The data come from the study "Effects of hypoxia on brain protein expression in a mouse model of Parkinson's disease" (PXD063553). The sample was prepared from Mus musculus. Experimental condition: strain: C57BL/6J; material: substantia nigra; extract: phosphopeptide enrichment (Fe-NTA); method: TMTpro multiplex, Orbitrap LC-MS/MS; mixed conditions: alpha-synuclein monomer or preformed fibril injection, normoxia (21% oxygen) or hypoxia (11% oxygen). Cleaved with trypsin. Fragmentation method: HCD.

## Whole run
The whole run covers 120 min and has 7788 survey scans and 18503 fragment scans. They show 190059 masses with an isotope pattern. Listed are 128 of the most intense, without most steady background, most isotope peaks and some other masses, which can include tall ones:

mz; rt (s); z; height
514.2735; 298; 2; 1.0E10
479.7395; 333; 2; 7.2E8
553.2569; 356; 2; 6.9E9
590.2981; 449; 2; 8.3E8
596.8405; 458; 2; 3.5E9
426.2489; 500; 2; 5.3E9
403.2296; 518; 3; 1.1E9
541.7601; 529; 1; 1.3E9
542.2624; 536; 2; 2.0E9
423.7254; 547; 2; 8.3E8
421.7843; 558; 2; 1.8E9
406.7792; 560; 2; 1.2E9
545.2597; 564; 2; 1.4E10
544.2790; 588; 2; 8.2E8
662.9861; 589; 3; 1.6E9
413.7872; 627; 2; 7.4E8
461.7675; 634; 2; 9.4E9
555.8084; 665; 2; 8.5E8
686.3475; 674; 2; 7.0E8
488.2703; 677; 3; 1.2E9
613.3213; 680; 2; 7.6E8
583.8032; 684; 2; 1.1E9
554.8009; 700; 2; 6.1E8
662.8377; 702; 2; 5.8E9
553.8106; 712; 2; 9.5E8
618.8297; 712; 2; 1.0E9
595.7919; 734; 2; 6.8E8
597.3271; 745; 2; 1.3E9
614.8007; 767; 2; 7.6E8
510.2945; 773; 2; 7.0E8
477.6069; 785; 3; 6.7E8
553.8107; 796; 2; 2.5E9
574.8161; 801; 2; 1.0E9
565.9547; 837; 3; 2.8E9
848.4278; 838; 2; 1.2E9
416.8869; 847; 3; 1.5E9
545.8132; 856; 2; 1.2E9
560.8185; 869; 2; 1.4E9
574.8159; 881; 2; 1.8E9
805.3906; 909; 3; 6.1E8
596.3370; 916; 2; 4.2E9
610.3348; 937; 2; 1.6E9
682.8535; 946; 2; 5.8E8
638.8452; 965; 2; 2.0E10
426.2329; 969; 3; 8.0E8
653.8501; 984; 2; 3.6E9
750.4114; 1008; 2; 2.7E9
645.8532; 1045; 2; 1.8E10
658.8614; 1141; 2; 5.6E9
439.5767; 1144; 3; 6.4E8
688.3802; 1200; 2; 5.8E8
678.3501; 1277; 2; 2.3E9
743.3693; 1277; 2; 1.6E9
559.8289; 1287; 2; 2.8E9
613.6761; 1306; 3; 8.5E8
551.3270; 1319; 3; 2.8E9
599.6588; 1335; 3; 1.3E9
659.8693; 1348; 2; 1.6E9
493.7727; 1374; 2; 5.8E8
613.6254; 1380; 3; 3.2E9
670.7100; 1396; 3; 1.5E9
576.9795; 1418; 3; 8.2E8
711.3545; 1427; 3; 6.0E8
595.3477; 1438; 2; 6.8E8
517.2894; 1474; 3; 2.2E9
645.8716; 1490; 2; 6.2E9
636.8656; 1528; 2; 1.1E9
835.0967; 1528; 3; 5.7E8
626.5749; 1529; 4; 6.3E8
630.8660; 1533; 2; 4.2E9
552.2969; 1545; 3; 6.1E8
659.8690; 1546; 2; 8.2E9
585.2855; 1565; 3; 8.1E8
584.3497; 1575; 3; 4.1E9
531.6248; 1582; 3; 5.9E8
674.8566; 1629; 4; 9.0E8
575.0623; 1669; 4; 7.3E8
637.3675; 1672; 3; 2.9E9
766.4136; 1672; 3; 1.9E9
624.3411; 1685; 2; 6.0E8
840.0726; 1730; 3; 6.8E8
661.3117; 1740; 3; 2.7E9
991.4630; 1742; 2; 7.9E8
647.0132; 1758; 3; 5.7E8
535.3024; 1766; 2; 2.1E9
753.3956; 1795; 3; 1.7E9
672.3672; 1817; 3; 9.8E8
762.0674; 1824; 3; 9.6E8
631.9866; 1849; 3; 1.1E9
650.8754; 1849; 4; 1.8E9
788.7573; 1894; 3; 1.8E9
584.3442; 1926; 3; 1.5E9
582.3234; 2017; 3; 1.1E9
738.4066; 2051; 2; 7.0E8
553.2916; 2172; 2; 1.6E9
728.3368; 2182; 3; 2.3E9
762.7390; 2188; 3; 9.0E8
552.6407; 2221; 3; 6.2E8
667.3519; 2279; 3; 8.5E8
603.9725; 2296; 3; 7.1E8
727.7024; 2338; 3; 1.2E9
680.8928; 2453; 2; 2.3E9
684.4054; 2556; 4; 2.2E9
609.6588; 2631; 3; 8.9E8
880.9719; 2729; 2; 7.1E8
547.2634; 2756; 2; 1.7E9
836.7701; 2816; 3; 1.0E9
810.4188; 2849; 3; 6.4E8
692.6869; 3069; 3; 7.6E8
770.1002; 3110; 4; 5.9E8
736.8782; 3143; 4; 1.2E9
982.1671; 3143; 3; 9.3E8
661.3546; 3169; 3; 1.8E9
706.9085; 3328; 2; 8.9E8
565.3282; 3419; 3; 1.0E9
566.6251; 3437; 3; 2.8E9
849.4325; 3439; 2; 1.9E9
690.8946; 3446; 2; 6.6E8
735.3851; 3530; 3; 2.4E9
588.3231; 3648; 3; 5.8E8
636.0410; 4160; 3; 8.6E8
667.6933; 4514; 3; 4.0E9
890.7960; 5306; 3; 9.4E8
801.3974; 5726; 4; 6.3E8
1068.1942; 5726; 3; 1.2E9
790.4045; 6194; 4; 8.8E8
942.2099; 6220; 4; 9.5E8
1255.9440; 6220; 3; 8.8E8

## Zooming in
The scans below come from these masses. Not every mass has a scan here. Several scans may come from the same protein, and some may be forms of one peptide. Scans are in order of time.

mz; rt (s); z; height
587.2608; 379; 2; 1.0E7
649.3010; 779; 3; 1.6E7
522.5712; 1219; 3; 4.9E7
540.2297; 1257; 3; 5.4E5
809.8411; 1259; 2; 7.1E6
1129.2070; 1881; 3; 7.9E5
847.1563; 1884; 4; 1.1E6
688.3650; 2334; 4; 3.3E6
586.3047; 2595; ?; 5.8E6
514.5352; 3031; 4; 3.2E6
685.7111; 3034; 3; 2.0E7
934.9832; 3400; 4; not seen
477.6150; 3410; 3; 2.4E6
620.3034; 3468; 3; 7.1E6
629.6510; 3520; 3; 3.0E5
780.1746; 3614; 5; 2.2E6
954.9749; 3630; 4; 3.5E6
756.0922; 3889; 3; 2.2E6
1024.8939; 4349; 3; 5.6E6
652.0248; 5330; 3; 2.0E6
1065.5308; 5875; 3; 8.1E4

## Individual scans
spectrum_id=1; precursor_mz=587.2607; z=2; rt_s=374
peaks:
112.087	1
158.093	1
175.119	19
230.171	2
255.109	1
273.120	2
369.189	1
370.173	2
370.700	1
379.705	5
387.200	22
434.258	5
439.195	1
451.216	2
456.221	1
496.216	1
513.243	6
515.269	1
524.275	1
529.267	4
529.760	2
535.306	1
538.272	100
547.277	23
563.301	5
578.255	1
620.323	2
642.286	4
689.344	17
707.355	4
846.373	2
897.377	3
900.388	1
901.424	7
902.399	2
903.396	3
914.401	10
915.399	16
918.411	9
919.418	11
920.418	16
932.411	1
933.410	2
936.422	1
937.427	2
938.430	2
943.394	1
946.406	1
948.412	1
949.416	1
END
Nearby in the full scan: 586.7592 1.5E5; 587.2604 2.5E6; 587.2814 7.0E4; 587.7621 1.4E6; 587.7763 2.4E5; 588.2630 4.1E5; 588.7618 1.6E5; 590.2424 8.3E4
Interpreted peaks:
Imm-R-NH3	112.09
y1-NH3	158.09
y1	175.12
y2-NH3	273.12
y3-H2O	369.19
y3-NH3	370.17
y3	387.20
b1	434.26
y4-H3PO4	456.22
y5-H3PO4	513.24
a2	535.31
prec-H3PO4++	538.27
b2	563.30
prec-H2O++	578.26
b3	620.32
y6-H3PO4	642.29
b4-H3PO4	689.34
b6-H3PO4	901.42
Proposed sequence: [+304.2071]-EEGS[+79.9663]PDR
P(correct): 0.99
Protein: Golgin subfamily A member 3 (Golga3, P55937)

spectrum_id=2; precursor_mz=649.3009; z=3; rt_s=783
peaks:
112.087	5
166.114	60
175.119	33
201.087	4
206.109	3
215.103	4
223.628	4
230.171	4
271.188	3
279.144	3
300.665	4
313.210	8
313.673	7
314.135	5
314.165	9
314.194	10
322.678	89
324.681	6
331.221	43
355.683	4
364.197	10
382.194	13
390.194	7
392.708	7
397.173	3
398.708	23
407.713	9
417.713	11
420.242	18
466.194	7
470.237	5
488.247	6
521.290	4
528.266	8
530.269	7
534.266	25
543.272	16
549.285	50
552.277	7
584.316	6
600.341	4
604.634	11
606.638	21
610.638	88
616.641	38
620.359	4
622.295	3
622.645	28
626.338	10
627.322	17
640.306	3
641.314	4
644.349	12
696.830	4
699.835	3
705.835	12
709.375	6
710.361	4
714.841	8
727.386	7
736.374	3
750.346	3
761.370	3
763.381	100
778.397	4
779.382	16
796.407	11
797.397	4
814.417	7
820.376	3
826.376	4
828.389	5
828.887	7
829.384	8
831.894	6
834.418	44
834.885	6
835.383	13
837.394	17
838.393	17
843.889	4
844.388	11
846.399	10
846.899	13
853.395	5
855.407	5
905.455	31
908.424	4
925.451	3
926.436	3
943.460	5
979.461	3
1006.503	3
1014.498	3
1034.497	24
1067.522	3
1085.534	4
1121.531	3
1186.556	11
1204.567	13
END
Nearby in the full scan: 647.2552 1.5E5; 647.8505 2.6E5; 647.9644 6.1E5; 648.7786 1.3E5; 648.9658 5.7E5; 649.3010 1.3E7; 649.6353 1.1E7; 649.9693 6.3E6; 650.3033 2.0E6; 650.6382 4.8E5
Interpreted peaks:
Imm-R-NH3	112.09
y2++	166.11
y1	175.12
internal AE	201.09
internal VD	215.10
y3++	223.63
y2-H2O	313.21
y5-H2O++	313.67
internal PTD	314.14
y5-NH3++	314.17
y2-NH3	314.19
y5++	322.68
y2	331.22
y6-H3PO4++	364.20
y7-H3PO4++	407.71
b1	420.24
internal PTDR	470.24
a2	521.29
y4-NH3	530.27
y10-H3PO4++	543.27
b2	549.29
prec-H3PO4+++	616.64
a3	620.36
y5-H2O	626.34
y5-NH3	627.32
y5	644.35
y13-H3PO4++	714.84
y6-H3PO4	727.39
b4	763.38
y7-H3PO4	814.42
b5	834.42
b6	905.46
y8-H3PO4	943.46
a7	1006.50
y9-H3PO4	1014.50
b7	1034.50
y10-H3PO4	1085.53
b8	1121.53
b9-H3PO4	1204.57
Proposed sequence: [+304.2071]-DEVDAAEST[+79.9663]PTDRR
P(correct): 0.99
Protein: Band 4.1-like protein 3 (Epb41l3, Q9WV92)

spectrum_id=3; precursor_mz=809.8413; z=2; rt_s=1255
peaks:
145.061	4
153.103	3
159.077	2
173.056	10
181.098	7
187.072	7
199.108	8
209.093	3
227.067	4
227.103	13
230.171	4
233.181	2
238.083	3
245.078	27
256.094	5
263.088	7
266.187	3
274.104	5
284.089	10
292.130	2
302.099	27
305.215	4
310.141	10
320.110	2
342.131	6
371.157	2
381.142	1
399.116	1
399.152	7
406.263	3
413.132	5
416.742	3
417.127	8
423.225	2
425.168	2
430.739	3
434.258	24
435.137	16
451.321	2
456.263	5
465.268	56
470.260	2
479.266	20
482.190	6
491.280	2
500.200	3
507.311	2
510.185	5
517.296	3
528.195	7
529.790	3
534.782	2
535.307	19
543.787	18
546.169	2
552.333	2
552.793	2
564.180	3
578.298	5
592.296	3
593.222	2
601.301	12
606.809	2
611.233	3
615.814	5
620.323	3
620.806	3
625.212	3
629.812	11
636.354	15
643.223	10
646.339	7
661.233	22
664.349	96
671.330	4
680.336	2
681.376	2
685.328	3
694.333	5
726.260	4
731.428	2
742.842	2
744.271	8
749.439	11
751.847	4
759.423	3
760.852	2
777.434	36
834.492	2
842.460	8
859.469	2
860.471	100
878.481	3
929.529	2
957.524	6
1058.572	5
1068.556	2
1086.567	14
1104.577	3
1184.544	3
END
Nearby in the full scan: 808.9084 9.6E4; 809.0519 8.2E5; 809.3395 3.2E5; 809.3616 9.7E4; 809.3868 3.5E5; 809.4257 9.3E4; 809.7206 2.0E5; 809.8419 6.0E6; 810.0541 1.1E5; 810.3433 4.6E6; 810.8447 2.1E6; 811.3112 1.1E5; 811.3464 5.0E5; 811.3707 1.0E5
Interpreted peaks:
internal DG-CO	145.06
internal GE-CO	159.08
internal DG	173.06
internal GE	187.07
internal PE-CO	199.11
internal PE-H2O	209.09
internal PE	227.10
y2-H2O	245.08
y2	263.09
y3-H2O	302.10
tag ion	305.22
y3	320.11
internal PED	342.13
internal PEDG	399.15
a1	406.26
y4-H2O	417.13
b1	434.26
y4	435.14
a2	507.31
b2-H2O	517.30
internal PEDGE	528.20
b2	535.31
y5-H2O	546.17
y5	564.18
a3	636.35
y6-H2O	643.22
b3-H2O	646.34
y6	661.23
b3	664.35
y7-H3PO4	744.27
a4	749.44
b4-H2O	759.42
prec-H3PO4++	760.85
b4	777.43
b5-H3PO4	860.47
b6-H3PO4	957.52
b7-H3PO4	1086.57
b7	1184.54
Proposed sequence: [+304.2071]-ETEIT[+79.9663]PEDGED
P(correct): 0.99
Protein: Band 4.1-like protein 3 (Epb41l3, Q9WV92)

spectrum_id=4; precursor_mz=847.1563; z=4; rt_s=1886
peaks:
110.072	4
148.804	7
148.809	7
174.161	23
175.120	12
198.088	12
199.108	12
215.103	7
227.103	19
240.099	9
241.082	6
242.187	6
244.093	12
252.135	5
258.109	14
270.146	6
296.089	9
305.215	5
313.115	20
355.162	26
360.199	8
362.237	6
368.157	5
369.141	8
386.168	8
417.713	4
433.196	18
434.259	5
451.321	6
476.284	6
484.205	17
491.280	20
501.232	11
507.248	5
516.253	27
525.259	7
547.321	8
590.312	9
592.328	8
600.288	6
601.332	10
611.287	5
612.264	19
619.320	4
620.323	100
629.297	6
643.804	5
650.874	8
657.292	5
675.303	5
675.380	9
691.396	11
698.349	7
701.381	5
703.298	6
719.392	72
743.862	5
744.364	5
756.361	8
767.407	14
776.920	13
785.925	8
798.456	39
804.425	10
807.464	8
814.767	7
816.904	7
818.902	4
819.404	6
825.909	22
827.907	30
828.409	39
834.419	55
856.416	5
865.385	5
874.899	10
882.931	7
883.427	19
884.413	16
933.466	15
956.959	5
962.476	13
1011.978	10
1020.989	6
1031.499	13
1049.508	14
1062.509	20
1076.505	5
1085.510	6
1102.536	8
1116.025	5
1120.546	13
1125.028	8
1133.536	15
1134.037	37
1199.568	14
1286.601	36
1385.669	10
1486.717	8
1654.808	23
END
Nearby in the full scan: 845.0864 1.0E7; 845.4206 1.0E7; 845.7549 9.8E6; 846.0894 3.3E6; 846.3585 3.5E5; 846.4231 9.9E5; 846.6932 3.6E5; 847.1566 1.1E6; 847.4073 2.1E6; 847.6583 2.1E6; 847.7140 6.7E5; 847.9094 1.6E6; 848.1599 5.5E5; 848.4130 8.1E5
Interpreted peaks:
Imm-H	110.07
y1	175.12
internal PE-CO	199.11
internal VD	215.10
internal PE	227.10
internal EQ-H2O	240.10
internal DQ	244.09
internal PAT-H2O	252.14
internal EQ	258.11
internal PAT	270.15
tag ion	305.22
internal PEQ	355.16
b1	362.24
internal QEQ-H2O	368.16
internal QEQ	386.17
y4	476.28
internal PEQE	484.21
b2	491.28
y5	547.32
a3	592.33
y10++	600.29
internal PEQEQ	612.26
b3	620.32
y11++	643.80
y6	675.38
a4	691.40
b4-H2O	701.38
b4	719.39
y13++	743.86
y13++ iso1	744.36
y7	804.43
y15-H2O++	818.90
y15-H2O++ iso1	819.40
y15++	827.91
y15++ iso1	828.41
b5	834.42
y16-H2O++	882.93
y16-NH3++	883.43
y8	933.47
b6	962.48
y18-NH3++	1011.98
b7-H2O	1031.50
b7	1049.51
y9	1062.51
y19-NH3++	1076.51
b8-H2O	1102.54
b8	1120.55
y20-NH3++	1125.03
y20++	1133.54
y20++ iso1	1134.04
y10	1199.57
y11	1286.60
y12	1385.67
y13	1486.72
y15	1654.81
Proposed sequence: [+304.2071]-GEEVDQSAPEQEQPATVSHEEEQASTIR
P(correct): 0.99
Protein: Band 4.1-like protein 3 (Epb41l3, Q9WV92)

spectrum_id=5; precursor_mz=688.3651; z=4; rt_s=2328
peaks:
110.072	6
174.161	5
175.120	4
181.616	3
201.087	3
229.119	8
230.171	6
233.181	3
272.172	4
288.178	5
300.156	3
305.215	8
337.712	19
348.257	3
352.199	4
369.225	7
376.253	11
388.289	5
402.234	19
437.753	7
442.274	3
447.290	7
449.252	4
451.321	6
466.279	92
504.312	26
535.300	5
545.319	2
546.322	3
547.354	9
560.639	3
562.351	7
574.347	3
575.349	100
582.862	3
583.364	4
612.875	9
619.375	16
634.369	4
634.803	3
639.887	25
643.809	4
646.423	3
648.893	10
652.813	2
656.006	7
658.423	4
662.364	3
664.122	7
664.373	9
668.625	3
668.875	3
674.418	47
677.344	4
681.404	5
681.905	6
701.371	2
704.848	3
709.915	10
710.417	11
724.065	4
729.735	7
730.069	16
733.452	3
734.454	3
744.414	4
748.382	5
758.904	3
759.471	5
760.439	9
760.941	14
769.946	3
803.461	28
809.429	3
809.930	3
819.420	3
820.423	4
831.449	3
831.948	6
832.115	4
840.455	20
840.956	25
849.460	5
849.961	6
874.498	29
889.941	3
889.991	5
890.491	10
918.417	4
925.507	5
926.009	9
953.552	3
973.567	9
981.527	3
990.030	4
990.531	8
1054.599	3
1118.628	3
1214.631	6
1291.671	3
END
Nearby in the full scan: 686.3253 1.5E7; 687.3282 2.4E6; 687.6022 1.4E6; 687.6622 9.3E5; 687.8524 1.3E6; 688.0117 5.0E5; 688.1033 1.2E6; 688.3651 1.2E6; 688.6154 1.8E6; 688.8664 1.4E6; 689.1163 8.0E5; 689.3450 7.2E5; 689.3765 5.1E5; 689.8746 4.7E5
Interpreted peaks:
Imm-H	110.07
y1	175.12
internal EA	201.09
internal VE	229.12
y2	272.17
internal AVE	300.16
tag ion	305.22
a1	348.26
y3-NH3	352.20
y3	369.23
b1	376.25
b2	447.29
y4-NH3	449.25
y4	466.28
b3	504.31
y5-H3PO4	535.30
a4	547.35
y8-H3PO4++	562.35
b4	575.35
y9-H3PO4++	612.88
y6-H3PO4	634.37
a5	646.42
b5	674.42
y10-H3PO4++	681.40
y10-H3PO4++ iso1	681.91
y11-H3PO4++	709.92
y11-H3PO4++ iso1	710.42
y11++	758.90
y12-H3PO4++	760.44
y12-H3PO4++ iso1	760.94
b6	803.46
y12++	809.43
y12++ iso1	809.93
y13-H3PO4++	840.46
y13-H3PO4++ iso1	840.96
b7	874.50
y14-H3PO4++	889.99
y14-H3PO4++ iso1	890.49
y15-H3PO4++	925.51
y15-H3PO4++ iso1	926.01
b8	973.57
y16-H3PO4++	990.03
y16-H3PO4++ iso1	990.53
b11	1291.67
Proposed sequence: [+304.2071]-AAGAVEAVC[+57.0215]TGHTGK[+304.2071]VS[+79.9663]PPPR
P(correct): 0.99
Protein: Serine/threonine-protein phosphatase 6 regulatory subunit 2 (Ppp6r2, Q8R3Q2)

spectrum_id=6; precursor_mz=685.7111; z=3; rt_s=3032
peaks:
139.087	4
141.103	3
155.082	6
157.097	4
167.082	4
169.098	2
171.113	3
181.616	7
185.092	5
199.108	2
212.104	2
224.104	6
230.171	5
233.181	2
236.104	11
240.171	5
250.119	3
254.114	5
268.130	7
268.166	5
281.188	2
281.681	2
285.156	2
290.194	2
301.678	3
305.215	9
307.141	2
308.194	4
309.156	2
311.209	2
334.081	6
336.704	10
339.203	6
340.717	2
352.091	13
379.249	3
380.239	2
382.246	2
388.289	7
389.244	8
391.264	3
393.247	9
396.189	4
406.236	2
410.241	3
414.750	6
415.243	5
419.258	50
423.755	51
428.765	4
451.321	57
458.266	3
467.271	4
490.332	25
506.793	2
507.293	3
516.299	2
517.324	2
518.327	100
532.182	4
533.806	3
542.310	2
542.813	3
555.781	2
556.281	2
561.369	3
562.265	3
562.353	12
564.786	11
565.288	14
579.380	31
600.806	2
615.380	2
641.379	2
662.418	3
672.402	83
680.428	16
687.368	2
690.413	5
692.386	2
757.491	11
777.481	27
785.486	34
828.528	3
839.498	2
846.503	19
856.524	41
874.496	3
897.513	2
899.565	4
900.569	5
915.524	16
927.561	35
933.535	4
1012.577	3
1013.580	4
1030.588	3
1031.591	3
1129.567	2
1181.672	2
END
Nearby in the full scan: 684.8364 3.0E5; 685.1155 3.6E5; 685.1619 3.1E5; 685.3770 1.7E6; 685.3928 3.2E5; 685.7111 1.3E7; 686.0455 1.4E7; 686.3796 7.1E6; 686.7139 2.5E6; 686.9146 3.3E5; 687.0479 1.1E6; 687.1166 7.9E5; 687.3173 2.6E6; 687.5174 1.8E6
Interpreted peaks:
internal AP-CO	141.10
internal PG	155.08
internal PS-CO	157.10
internal PS-H2O	167.08
internal AP	169.10
internal GL	171.11
internal PS	185.09
internal PT	199.11
internal PGL	268.17
y2-NH3++	281.68
y2++	290.19
tag ion	305.22
internal PSS[+79.9663]-H2O	334.08
internal PGLA	339.20
y3++	340.72
internal PSS[+79.9663]	352.09
y4-H2O++	380.24
y4++	389.24
a1	391.26
internal PGLAA	410.24
b1	419.26
y5-H3PO4++	423.76
y1	451.32
y6-H3PO4++	467.27
a2	490.33
internal PGLAAP	507.29
b2	518.33
y7-H2O++	555.78
y7-H2O++ iso1	556.28
y2-H2O	561.37
y2-NH3	562.35
y7++	564.79
y7++ iso1	565.29
y2	579.38
b3	615.38
y3-H2O	662.42
b4	672.40
y3	680.43
a5	757.49
y4	777.48
b5	785.49
a6	828.53
b6-NH3	839.50
y5-H3PO4	846.50
b6	856.52
a7	899.57
b7	927.56
y6-H3PO4	933.54
y7-H3PO4	1030.59
y7-H3PO4 iso1	1031.59
Proposed sequence: [+304.2071]-NVPGLAAPSS[+79.9663]PTQK[+304.2071]
P(correct): 0.95
Protein: Serine/threonine-protein phosphatase 6 regulatory subunit 2 (Ppp6r2, Q8R3Q2)

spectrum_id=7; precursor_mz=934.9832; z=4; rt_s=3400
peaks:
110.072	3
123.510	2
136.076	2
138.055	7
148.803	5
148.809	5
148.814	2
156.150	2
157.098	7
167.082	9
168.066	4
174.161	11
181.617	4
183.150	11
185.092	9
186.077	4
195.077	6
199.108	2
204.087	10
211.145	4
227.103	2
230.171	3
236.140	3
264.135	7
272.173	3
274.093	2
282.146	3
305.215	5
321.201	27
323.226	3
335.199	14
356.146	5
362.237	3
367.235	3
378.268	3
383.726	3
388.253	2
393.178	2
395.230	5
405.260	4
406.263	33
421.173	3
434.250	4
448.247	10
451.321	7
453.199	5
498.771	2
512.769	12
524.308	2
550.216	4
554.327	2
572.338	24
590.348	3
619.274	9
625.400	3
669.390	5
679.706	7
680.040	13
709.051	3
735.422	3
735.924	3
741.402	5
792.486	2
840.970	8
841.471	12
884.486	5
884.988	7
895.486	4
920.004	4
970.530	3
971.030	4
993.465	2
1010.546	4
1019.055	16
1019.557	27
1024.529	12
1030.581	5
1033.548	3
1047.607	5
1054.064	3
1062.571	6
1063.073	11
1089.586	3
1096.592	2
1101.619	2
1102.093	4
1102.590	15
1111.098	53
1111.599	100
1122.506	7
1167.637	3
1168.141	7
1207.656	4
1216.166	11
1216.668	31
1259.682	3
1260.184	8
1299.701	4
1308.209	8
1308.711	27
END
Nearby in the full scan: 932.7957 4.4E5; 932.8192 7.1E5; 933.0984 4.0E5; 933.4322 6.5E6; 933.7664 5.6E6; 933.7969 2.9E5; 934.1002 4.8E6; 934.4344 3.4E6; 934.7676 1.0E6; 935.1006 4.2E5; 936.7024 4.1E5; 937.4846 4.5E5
Interpreted peaks:
Imm-H	110.07
internal PSP-H2O	264.14
y2	272.17
internal PSP	282.15
tag ion	305.22
internal PEE	356.15
a1	378.27
internal PSPL	395.23
b1	406.26
internal PPEE	453.20
y10++	524.31
b3-H3PO4	572.34
b4-H3PO4	669.39
y20+++	679.71
y20+++ iso1	680.04
y14++	735.42
y14++ iso1	735.92
y7	792.49
y16++	840.97
y16++ iso1	841.47
y17++	884.49
y17++ iso1	884.99
b6-H3PO4	895.49
y18++	920.00
y19++	970.53
y19++ iso1	971.03
b6	993.47
y20-NH3++	1010.55
y20++	1019.06
y20++ iso1	1019.56
b7-H3PO4	1024.53
y10-NH3	1030.58
y10	1047.61
y21-NH3++	1054.06
y21++	1062.57
y21++ iso1	1063.07
y11-NH3	1101.62
y22-H2O++	1102.09
y22-NH3++	1102.59
y22++	1111.10
y22++ iso1	1111.60
b7	1122.51
y23++	1167.64
y23++ iso1	1168.14
y24-NH3++	1207.66
y24++	1216.17
y24++ iso1	1216.67
y25++	1259.68
y26-NH3++	1299.70
y26++	1308.21
Proposed sequence: [+304.2071]-TPS[+79.9663]PPEEPSPLPSPTASPNHTLAPASPAPVRPR
P(correct): 0.98
Protein: Amphiphysin (Amph, Q7TQF7)

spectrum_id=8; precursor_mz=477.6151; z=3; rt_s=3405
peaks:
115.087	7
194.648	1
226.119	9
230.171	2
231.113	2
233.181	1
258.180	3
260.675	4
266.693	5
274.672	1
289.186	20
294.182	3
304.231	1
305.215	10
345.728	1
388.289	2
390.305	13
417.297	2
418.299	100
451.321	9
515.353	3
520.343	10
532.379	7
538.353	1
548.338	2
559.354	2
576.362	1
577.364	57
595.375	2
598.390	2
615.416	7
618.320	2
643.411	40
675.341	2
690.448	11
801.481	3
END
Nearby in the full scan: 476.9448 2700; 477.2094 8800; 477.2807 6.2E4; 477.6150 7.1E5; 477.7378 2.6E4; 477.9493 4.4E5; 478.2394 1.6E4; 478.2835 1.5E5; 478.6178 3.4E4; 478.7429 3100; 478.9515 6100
Interpreted peaks:
internal PQ	226.12
y2-H3PO4++	260.68
y3-H3PO4++	289.19
tag ion	305.22
y4-H3PO4++	345.73
a1	390.31
b1	418.30
y1	451.32
b2	515.35
y2-H3PO4	520.34
y3-H3PO4	577.36
a3	615.42
y2	618.32
b3	643.41
y3	675.34
y4-H3PO4	690.45
Proposed sequence: [+304.2071]-LPQIGS[+79.9663]K[+304.2071]
P(correct): 0.99
Protein: Ubiquitin carboxyl-terminal hydrolase 32 (Usp32, F8VPZ3)

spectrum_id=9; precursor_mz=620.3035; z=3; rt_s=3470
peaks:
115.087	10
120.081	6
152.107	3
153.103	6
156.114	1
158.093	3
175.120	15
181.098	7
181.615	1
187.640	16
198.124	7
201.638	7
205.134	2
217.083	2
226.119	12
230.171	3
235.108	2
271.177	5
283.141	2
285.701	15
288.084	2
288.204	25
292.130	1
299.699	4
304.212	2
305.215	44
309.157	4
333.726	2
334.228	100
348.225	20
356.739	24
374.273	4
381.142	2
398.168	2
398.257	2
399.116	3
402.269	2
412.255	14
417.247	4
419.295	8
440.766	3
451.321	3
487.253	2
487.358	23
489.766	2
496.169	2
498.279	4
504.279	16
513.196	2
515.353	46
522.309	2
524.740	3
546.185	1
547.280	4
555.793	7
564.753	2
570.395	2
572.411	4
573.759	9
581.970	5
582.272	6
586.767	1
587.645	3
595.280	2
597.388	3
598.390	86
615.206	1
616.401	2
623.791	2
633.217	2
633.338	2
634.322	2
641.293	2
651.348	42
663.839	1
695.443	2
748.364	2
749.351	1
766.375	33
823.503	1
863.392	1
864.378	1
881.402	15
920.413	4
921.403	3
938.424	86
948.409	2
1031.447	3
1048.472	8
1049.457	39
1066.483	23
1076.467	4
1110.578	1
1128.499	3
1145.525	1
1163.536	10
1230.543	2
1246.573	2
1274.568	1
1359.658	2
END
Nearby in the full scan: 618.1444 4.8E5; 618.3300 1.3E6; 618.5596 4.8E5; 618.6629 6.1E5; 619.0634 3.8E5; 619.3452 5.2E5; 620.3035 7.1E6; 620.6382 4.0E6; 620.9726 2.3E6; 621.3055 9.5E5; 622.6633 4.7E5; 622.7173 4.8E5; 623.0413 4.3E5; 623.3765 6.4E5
Interpreted peaks:
Imm-F	120.08
y1-NH3	158.09
y1	175.12
internal PQ-CO	198.12
internal SE	217.08
internal PQ	226.12
internal FS	235.11
y2-NH3	271.18
internal PQG	283.14
internal GDD	288.08
y2	288.20
tag ion	305.22
a1	374.27
internal PQGD	398.17
b1	402.27
y3	417.25
y4-NH3	487.25
a2	487.36
y4	504.28
internal PQGDD	513.20
b2	515.35
y9-H2O++	524.74
y10-NH3++	573.76
y10++	582.27
prec-H3PO4+++	587.65
b3-H3PO4	598.39
y11-H3PO4++	623.79
y5-H2O	633.34
y5-NH3	634.32
y5	651.35
b4-H3PO4	695.44
y6-H2O	748.36
y6-NH3	749.35
y6	766.38
b5-H3PO4	823.50
y7-H2O	863.39
y7-NH3	864.38
y7	881.40
y8-H2O	920.41
y8-NH3	921.40
y8	938.42
y9-H2O	1048.47
y9-NH3	1049.46
y9	1066.48
b8-H3PO4	1110.58
y10-H2O	1145.53
y10	1163.54
y11-H3PO4	1246.57
y12-H3PO4	1359.66
Proposed sequence: [+304.2071]-PLT[+79.9663]PQGDDFSELR
P(correct): 0.99
Protein: Ubiquitin carboxyl-terminal hydrolase 32 (Usp32, F8VPZ3)

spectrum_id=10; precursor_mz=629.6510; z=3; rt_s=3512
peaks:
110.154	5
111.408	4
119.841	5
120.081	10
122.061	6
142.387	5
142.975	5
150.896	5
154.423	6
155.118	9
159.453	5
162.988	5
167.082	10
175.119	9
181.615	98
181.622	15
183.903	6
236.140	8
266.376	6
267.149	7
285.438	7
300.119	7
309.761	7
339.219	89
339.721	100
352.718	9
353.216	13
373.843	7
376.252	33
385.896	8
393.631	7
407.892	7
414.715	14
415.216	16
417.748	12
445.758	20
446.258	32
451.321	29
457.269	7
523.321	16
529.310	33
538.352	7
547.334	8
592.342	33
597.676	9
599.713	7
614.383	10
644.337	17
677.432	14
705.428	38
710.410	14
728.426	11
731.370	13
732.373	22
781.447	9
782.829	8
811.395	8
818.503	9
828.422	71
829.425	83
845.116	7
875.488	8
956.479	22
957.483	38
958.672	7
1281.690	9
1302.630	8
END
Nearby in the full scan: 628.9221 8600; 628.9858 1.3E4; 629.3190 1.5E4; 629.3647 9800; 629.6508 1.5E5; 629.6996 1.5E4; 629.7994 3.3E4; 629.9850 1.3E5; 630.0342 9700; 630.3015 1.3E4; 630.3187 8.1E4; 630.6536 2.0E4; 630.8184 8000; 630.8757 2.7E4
Interpreted peaks:
Imm-F	120.08
y1	175.12
internal PSD	300.12
b1	376.25
y8++	414.72
b2	523.32
y5	529.31
b3-H3PO4	592.34
y6	644.34
b4-H3PO4	705.43
y7	731.37
y8-NH3	811.40
y8	828.42
y10	956.48
Proposed sequence: [+304.2071]-AFS[+79.9663]IQGAPSDSGPLR
P(correct): 0.99
Protein: Amphiphysin (Amph, Q7TQF7)

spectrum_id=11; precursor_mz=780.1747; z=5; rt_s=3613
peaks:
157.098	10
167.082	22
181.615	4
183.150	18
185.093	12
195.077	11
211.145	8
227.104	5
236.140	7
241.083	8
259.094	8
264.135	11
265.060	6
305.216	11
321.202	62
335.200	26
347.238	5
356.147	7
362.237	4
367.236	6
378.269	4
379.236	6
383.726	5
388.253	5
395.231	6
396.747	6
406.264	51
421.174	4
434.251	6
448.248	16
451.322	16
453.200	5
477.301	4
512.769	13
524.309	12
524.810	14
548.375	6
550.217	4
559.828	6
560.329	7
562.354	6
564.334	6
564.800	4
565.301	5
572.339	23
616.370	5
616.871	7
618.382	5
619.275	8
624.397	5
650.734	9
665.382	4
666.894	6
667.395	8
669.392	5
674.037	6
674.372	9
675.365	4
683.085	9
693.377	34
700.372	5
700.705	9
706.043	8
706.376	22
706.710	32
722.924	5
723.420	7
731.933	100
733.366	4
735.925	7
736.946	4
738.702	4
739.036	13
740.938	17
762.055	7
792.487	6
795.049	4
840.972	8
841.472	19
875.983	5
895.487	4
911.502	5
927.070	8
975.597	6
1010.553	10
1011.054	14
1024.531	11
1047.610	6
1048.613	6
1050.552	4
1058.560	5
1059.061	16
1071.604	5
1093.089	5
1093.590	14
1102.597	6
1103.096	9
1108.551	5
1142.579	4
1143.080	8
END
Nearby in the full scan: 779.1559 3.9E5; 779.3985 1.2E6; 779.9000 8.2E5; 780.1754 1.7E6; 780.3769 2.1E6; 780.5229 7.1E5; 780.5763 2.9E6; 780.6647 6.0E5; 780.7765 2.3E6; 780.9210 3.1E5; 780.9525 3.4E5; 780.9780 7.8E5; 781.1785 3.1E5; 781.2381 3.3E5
Interpreted peaks:
tag ion	305.22
a1	378.27
y7++	396.75
b1	406.26
y10++	524.31
y10++ iso1	524.81
y11++	559.83
y11++ iso1	560.33
b3-H3PO4	572.34
y12++	616.37
y12++ iso1	616.87
y5	624.40
y13++	666.89
y13++ iso1	667.40
b4-H3PO4	669.39
y7	792.49
y16++	840.97
b6-H3PO4	895.49
y20-NH3++	1010.55
y20-NH3++ iso1	1011.05
b7-H3PO4	1024.53
y10	1047.61
y10 iso1	1048.61
y22-NH3++	1142.58
y22-NH3++ iso1	1143.08
Proposed sequence: [+304.2071]-TPS[+79.9663]PPEEPS[+79.9663]PLPS[+79.9663]PTASPNHTLAPASPAPVRPR
P(correct): 0.30
Other candidates: [+304.2071]-TPS[+79.9663]PPEEPS[+79.9663]PLPSPTAS[+79.9663]PNHTLAPASPAPVRPR 0.30; [+304.2071]-TPS[+79.9663]PPEEPSPLPS[+79.9663]PTAS[+79.9663]PNHTLAPASPAPVRPR 0.20
Protein: Amphiphysin (Amph, Q7TQF7), if the peptide is right

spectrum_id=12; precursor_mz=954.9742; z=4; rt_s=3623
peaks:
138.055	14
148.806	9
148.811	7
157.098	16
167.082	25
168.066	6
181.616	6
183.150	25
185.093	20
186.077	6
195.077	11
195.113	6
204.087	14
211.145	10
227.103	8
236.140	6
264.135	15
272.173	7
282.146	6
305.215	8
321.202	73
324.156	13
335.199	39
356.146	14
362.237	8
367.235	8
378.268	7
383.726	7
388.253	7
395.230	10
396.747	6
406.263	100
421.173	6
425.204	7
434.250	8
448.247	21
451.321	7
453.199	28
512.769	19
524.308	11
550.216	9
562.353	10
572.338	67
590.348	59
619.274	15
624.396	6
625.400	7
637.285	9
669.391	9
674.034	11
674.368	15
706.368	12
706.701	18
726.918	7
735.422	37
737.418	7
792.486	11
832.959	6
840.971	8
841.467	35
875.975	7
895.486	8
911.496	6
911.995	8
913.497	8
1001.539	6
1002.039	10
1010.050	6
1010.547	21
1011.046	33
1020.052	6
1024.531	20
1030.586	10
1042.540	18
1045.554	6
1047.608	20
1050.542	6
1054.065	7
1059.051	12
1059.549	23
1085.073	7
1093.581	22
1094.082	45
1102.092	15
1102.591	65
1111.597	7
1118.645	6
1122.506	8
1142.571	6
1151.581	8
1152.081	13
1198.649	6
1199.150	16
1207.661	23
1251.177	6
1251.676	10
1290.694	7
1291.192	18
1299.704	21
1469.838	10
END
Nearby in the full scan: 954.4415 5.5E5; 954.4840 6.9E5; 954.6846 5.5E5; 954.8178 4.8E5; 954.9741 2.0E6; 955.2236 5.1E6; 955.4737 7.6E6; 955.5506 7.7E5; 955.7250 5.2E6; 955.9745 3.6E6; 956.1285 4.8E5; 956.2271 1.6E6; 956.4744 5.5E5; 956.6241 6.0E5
Interpreted peaks:
internal PSP-H2O	264.14
y2	272.17
internal PSP	282.15
tag ion	305.22
internal PPE	324.16
internal PEE	356.15
a1	378.27
internal PLPS	395.23
y7++	396.75
b1	406.26
internal PPEE	453.20
y10++	524.31
a3	562.35
b3-H2O	572.34
b3	590.35
y5	624.40
internal PSPPEE	637.29
b4-H2O	669.39
y20+++	706.37
y20+++ iso1	706.70
y14++	735.42
y7	792.49
y16++	840.97
b6-H2O	895.49
b6	913.50
y20-H3PO4++	1010.05
b7-H2O	1024.53
y10-NH3	1030.59
b7	1042.54
y10	1047.61
y22-H3PO4++	1102.09
y11	1118.65
y22-NH3++	1142.57
y14	1469.84
Proposed sequence: [+304.2071]-TPSPPEEPS[+79.9663]PLPSPTAS[+79.9663]PNHTLAPASPAPVRPR
P(correct): 0.35
Other candidates: [+304.2071]-TPS[+79.9663]PPEEPSPLPSPTAS[+79.9663]PNHTLAPASPAPVRPR 0.25; [+304.2071]-TPSPPEEPS[+79.9663]PLPS[+79.9663]PTASPNHTLAPASPAPVRPR 0.05; [+304.2071]-TPSPPEEPSPLPS[+79.9663]PTAS[+79.9663]PNHTLAPASPAPVRPR 0.05
Protein: Amphiphysin (Amph, Q7TQF7), if the peptide is right

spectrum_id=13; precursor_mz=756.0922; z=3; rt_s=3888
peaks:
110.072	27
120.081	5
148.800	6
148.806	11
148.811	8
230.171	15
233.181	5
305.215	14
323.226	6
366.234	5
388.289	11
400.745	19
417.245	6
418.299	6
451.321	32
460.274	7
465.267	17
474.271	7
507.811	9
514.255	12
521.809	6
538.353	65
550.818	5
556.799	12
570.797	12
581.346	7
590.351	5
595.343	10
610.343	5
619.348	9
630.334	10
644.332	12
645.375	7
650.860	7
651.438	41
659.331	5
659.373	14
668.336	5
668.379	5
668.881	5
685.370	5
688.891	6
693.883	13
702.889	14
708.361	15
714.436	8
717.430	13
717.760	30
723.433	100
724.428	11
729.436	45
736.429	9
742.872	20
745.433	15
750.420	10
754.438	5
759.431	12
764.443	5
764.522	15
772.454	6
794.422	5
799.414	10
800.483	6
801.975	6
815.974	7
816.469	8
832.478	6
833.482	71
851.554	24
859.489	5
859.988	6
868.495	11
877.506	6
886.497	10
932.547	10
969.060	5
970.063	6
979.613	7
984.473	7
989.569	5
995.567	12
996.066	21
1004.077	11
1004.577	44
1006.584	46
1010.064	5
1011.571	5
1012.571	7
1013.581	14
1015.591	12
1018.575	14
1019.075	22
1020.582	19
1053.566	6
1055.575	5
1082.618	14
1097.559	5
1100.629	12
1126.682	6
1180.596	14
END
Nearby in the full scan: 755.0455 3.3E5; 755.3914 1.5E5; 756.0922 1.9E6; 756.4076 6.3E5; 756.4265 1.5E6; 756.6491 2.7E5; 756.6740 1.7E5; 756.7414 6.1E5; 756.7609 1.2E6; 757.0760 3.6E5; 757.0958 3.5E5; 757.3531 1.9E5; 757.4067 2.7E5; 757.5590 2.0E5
Interpreted peaks:
Imm-F	120.08
tag ion	305.22
b3++	366.23
b4-H3PO4++	400.75
y1	451.32
b5-H3PO4++	465.27
b5++	514.26
b6-H3PO4++	521.81
y2	538.35
b6++	570.80
b7-H3PO4++	595.34
b7++	644.33
y3	651.44
b8-H3PO4++	659.37
b9-H3PO4++	702.89
b8++	708.36
b3-NH3	714.44
prec-H3PO4+++	723.43
b9-H2O++	742.87
prec-NH3+++	750.42
b10-H3PO4++	759.43
y4	764.52
b10-H2O++	799.41
b4-H3PO4	800.48
b11-H3PO4++	815.97
b11-H3PO4++ iso1	816.47
y5	851.55
b12-H3PO4++	859.49
b12-H3PO4++ iso1	859.99
y6	979.61
y7	1126.68
Proposed sequence: [+304.2071]-RRNS[+79.9663]ELFQSLISK[+304.2071]
P(correct): 0.99
Protein: BTB/POZ domain-containing protein KCTD8 (Kctd8, Q50H33)

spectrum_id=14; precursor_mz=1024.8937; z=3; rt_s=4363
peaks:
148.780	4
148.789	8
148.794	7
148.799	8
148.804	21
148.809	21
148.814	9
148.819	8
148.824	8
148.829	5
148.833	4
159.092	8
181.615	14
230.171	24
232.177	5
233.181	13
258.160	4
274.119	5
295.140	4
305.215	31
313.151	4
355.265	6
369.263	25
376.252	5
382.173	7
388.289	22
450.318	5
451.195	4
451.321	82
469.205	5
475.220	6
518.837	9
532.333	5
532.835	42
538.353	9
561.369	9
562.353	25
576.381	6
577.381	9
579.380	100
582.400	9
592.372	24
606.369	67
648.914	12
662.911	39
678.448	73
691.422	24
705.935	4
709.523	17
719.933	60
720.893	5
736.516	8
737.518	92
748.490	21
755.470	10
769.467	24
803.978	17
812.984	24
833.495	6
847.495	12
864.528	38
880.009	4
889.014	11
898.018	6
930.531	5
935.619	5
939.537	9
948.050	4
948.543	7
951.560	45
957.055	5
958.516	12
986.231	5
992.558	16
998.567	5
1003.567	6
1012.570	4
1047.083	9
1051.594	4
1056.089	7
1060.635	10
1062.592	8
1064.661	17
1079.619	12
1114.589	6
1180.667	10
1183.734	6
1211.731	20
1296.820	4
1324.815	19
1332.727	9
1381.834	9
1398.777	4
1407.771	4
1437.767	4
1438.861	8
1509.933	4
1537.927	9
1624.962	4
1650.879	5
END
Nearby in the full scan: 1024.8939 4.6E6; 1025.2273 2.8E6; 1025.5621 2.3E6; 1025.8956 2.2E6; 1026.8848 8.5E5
Interpreted peaks:
Imm-W	159.09
internal SW	274.12
tag ion	305.22
b1++	369.26
y1	451.32
internal PTEF	475.22
b4++	532.84
y2-H2O	561.37
y2-NH3	562.35
y2	579.38
b5++	606.37
b6++	662.91
y3	678.45
b7++	691.42
a1	709.52
b8++	719.93
b1	737.52
b9++	769.47
b10-H2O++	803.98
b10++	812.98
y4-NH3	847.50
y4	864.53
b12-H3PO4++	898.02
b3	935.62
b13-H3PO4++	948.54
y5	951.56
b14-H3PO4++	1012.57
b15-H3PO4++	1056.09
y6-NH3	1062.59
b4	1064.66
y6	1079.62
y7	1180.67
a5	1183.73
b5	1211.73
a6	1296.82
b6	1324.82
b7	1381.83
y10-H3PO4	1437.77
b8	1438.86
a9	1509.93
b9	1537.93
b10	1624.96
y13-H3PO4	1650.88
Proposed sequence: [+304.2071]-K[+304.2071]PTEFIGGVSS[+79.9663]TTQSWVQK[+304.2071]
P(correct): 0.85
Other candidates: [+304.2071]-K[+304.2071]PTEFIGGVS[+79.9663]STTQSWVQK[+304.2071] 0.05; [+304.2071]-K[+304.2071]PTEFIGGVSST[+79.9663]TQSWVQK[+304.2071] 0.05
Protein: Band 4.1-like protein 3 (Epb41l3, Q9WV92)

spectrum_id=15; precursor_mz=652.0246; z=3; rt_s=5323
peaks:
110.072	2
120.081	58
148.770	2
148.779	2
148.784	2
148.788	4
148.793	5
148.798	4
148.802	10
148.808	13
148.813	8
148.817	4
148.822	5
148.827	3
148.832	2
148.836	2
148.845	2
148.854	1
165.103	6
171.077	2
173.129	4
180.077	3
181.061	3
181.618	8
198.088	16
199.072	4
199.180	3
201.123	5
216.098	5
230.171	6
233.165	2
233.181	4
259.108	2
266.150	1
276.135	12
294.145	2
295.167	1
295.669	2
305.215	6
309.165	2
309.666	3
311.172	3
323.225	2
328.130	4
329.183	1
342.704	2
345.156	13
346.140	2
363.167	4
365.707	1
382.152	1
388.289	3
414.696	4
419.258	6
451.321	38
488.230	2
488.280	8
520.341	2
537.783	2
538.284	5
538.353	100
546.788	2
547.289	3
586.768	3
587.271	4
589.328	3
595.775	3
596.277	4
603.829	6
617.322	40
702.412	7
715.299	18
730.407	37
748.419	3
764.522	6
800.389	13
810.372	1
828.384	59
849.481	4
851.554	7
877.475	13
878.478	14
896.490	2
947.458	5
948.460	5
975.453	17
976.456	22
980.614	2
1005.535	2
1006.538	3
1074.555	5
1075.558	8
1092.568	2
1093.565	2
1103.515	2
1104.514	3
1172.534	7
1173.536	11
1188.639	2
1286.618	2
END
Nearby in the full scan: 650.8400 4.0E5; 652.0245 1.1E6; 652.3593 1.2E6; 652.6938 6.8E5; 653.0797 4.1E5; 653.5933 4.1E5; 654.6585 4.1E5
Compared with scan 13, the neutral mass is about 312.20 Da lighter. The peaks in common include that scan's y1, y2, y4 and y5.
Interpreted peaks:
Imm-F	120.08
internal SL-CO	173.13
internal QS-H2O	198.09
internal SL	201.12
internal QS	216.10
internal FQ	276.14
tag ion	305.22
internal QSL-H2O	311.17
internal QSL	329.18
internal FQS-H2O	345.16
internal FQS	363.17
b1	419.26
y1	451.32
b2-H3PO4	488.28
y2-H2O	520.34
y2	538.35
b3-H3PO4	617.32
b3	715.30
b4-H3PO4	730.41
y4	764.52
a4	800.39
b4-H2O	810.37
b4	828.38
y5	851.55
b5-H3PO4	877.48
b5-H3PO4 iso1	878.48
a5	947.46
a5 iso1	948.46
b5	975.45
b6-H3PO4	1005.54
b6-H3PO4 iso1	1006.54
b7-H3PO4	1092.57
b7-H3PO4 iso1	1093.57
b6	1103.52
b7-H2O	1172.53
Proposed sequence: [+304.2071]-NS[+79.9663]ELFQSLISK[+304.2071]
P(correct): 0.99
Protein: BTB/POZ domain-containing protein KCTD8 (Kctd8, Q50H33)

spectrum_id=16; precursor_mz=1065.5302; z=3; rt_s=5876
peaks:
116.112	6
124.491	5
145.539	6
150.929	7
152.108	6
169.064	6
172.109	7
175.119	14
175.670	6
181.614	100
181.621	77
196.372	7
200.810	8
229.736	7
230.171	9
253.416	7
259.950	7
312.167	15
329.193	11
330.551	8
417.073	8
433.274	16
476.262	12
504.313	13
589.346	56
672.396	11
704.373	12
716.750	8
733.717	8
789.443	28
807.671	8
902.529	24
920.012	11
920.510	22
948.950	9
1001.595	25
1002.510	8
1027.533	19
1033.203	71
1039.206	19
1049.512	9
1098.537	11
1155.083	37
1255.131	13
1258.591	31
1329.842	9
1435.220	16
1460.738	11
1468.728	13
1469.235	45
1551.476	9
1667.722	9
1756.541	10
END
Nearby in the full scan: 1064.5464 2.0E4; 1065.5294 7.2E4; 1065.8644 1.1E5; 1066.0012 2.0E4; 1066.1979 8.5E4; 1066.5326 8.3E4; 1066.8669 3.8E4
Interpreted peaks:
y1	175.12
y3-NH3	312.17
y3	329.19
b2	433.27
y4	476.26
b3	504.31
y5	589.35
y6	704.37
b6	789.44
b7	902.53
b16-H3PO4++	920.01
b16-H3PO4++ iso1	920.51
b8	1001.60
y11	1258.59
Proposed sequence: [+304.2071]-GAALGDLVPSRPPSFS[+79.9663]PC[+57.0215]PAEDLFPGR
P(correct): 0.55
Other candidates: [+304.2071]-GAALGDLVPS[+79.9663]RPPSFSPC[+57.0215]PAEDLFPGR 0.25; [+304.2071]-GAALGDLVPSRPPS[+79.9663]FSPC[+57.0215]PAEDLFPGR 0.10
Protein: Leucine-rich repeat and calponin homology domain-containing protein 4 (Lrch4, Q921G6)

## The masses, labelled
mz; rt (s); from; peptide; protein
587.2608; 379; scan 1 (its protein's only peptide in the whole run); [+304.2071]-EEGS[+79.9663]PDR; Golga3 (rests on one peptide)
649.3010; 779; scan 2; [+304.2071]-DEVDAAEST[+79.9663]PTDRR; Epb41l3
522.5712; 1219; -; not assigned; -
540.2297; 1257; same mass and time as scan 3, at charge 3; [+304.2071]-ETEIT[+79.9663]PEDGED; Epb41l3
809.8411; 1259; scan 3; [+304.2071]-ETEIT[+79.9663]PEDGED; Epb41l3
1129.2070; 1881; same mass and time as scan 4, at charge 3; [+304.2071]-GEEVDQSAPEQEQPATVSHEEEQASTIR; Epb41l3
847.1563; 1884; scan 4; [+304.2071]-GEEVDQSAPEQEQPATVSHEEEQASTIR; Epb41l3
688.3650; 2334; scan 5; [+304.2071]-AAGAVEAVC[+57.0215]TGHTGK[+304.2071]VS[+79.9663]PPPR; Ppp6r2
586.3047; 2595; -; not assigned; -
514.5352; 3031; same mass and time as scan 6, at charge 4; [+304.2071]-NVPGLAAPSS[+79.9663]PTQK[+304.2071]; Ppp6r2
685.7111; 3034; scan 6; [+304.2071]-NVPGLAAPSS[+79.9663]PTQK[+304.2071]; Ppp6r2
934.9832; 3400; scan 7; [+304.2071]-TPS[+79.9663]PPEEPSPLPSPTASPNHTLAPASPAPVRPR; Amph
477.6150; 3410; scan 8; [+304.2071]-LPQIGS[+79.9663]K[+304.2071]; Usp32
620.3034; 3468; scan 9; [+304.2071]-PLT[+79.9663]PQGDDFSELR; Usp32
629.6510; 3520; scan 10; [+304.2071]-AFS[+79.9663]IQGAPSDSGPLR; Amph
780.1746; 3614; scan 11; [+304.2071]-TPS[+79.9663]PPEEPS[+79.9663]PLPS[+79.9663]PTASPNHTLAPASPAPVRPR (only a guess); Amph, if the peptide is right
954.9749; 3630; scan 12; [+304.2071]-TPSPPEEPS[+79.9663]PLPSPTAS[+79.9663]PNHTLAPASPAPVRPR (only a guess); Amph, if the peptide is right
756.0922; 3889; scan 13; [+304.2071]-RRNS[+79.9663]ELFQSLISK[+304.2071]; Kctd8
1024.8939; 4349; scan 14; [+304.2071]-K[+304.2071]PTEFIGGVSS[+79.9663]TTQSWVQK[+304.2071] (site uncertain); Epb41l3
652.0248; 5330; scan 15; [+304.2071]-NS[+79.9663]ELFQSLISK[+304.2071]; Kctd8
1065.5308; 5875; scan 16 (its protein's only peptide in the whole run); [+304.2071]-GAALGDLVPSRPPSFS[+79.9663]PC[+57.0215]PAEDLFPGR (site uncertain); Lrch4 (rests on one peptide)

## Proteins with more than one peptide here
- Scans 2, 3, 4 and 14: 4 peptides of Band 4.1-like protein 3 (Epb41l3, Q9WV92). These scans cover residues 646-664, 717-730, 750-777 and 919-929 of its 929 residues.
- Scans 5 and 6: 2 peptides of Serine/threonine-protein phosphatase 6 regulatory subunit 2 (Ppp6r2, Q8R3Q2). These scans cover residues 661-674 and 804-824 of its 923 residues.
- Scans 7 and 10: 2 peptides of Amphiphysin (Amph, Q7TQF7). These scans cover residues 242-256 and 260-292 of its 686 residues. Scans 11 and 12 may belong here too.
- Scans 8 and 9: 2 peptides of Ubiquitin carboxyl-terminal hydrolase 32 (Usp32, F8VPZ3). These scans cover residues 1324-1336 and 1411-1417 of its 1604 residues.
- Scans 13 and 15: 2 peptides of BTB/POZ domain-containing protein KCTD8 (Kctd8, Q50H33). These scans cover residues 410-422 of its 476 residues.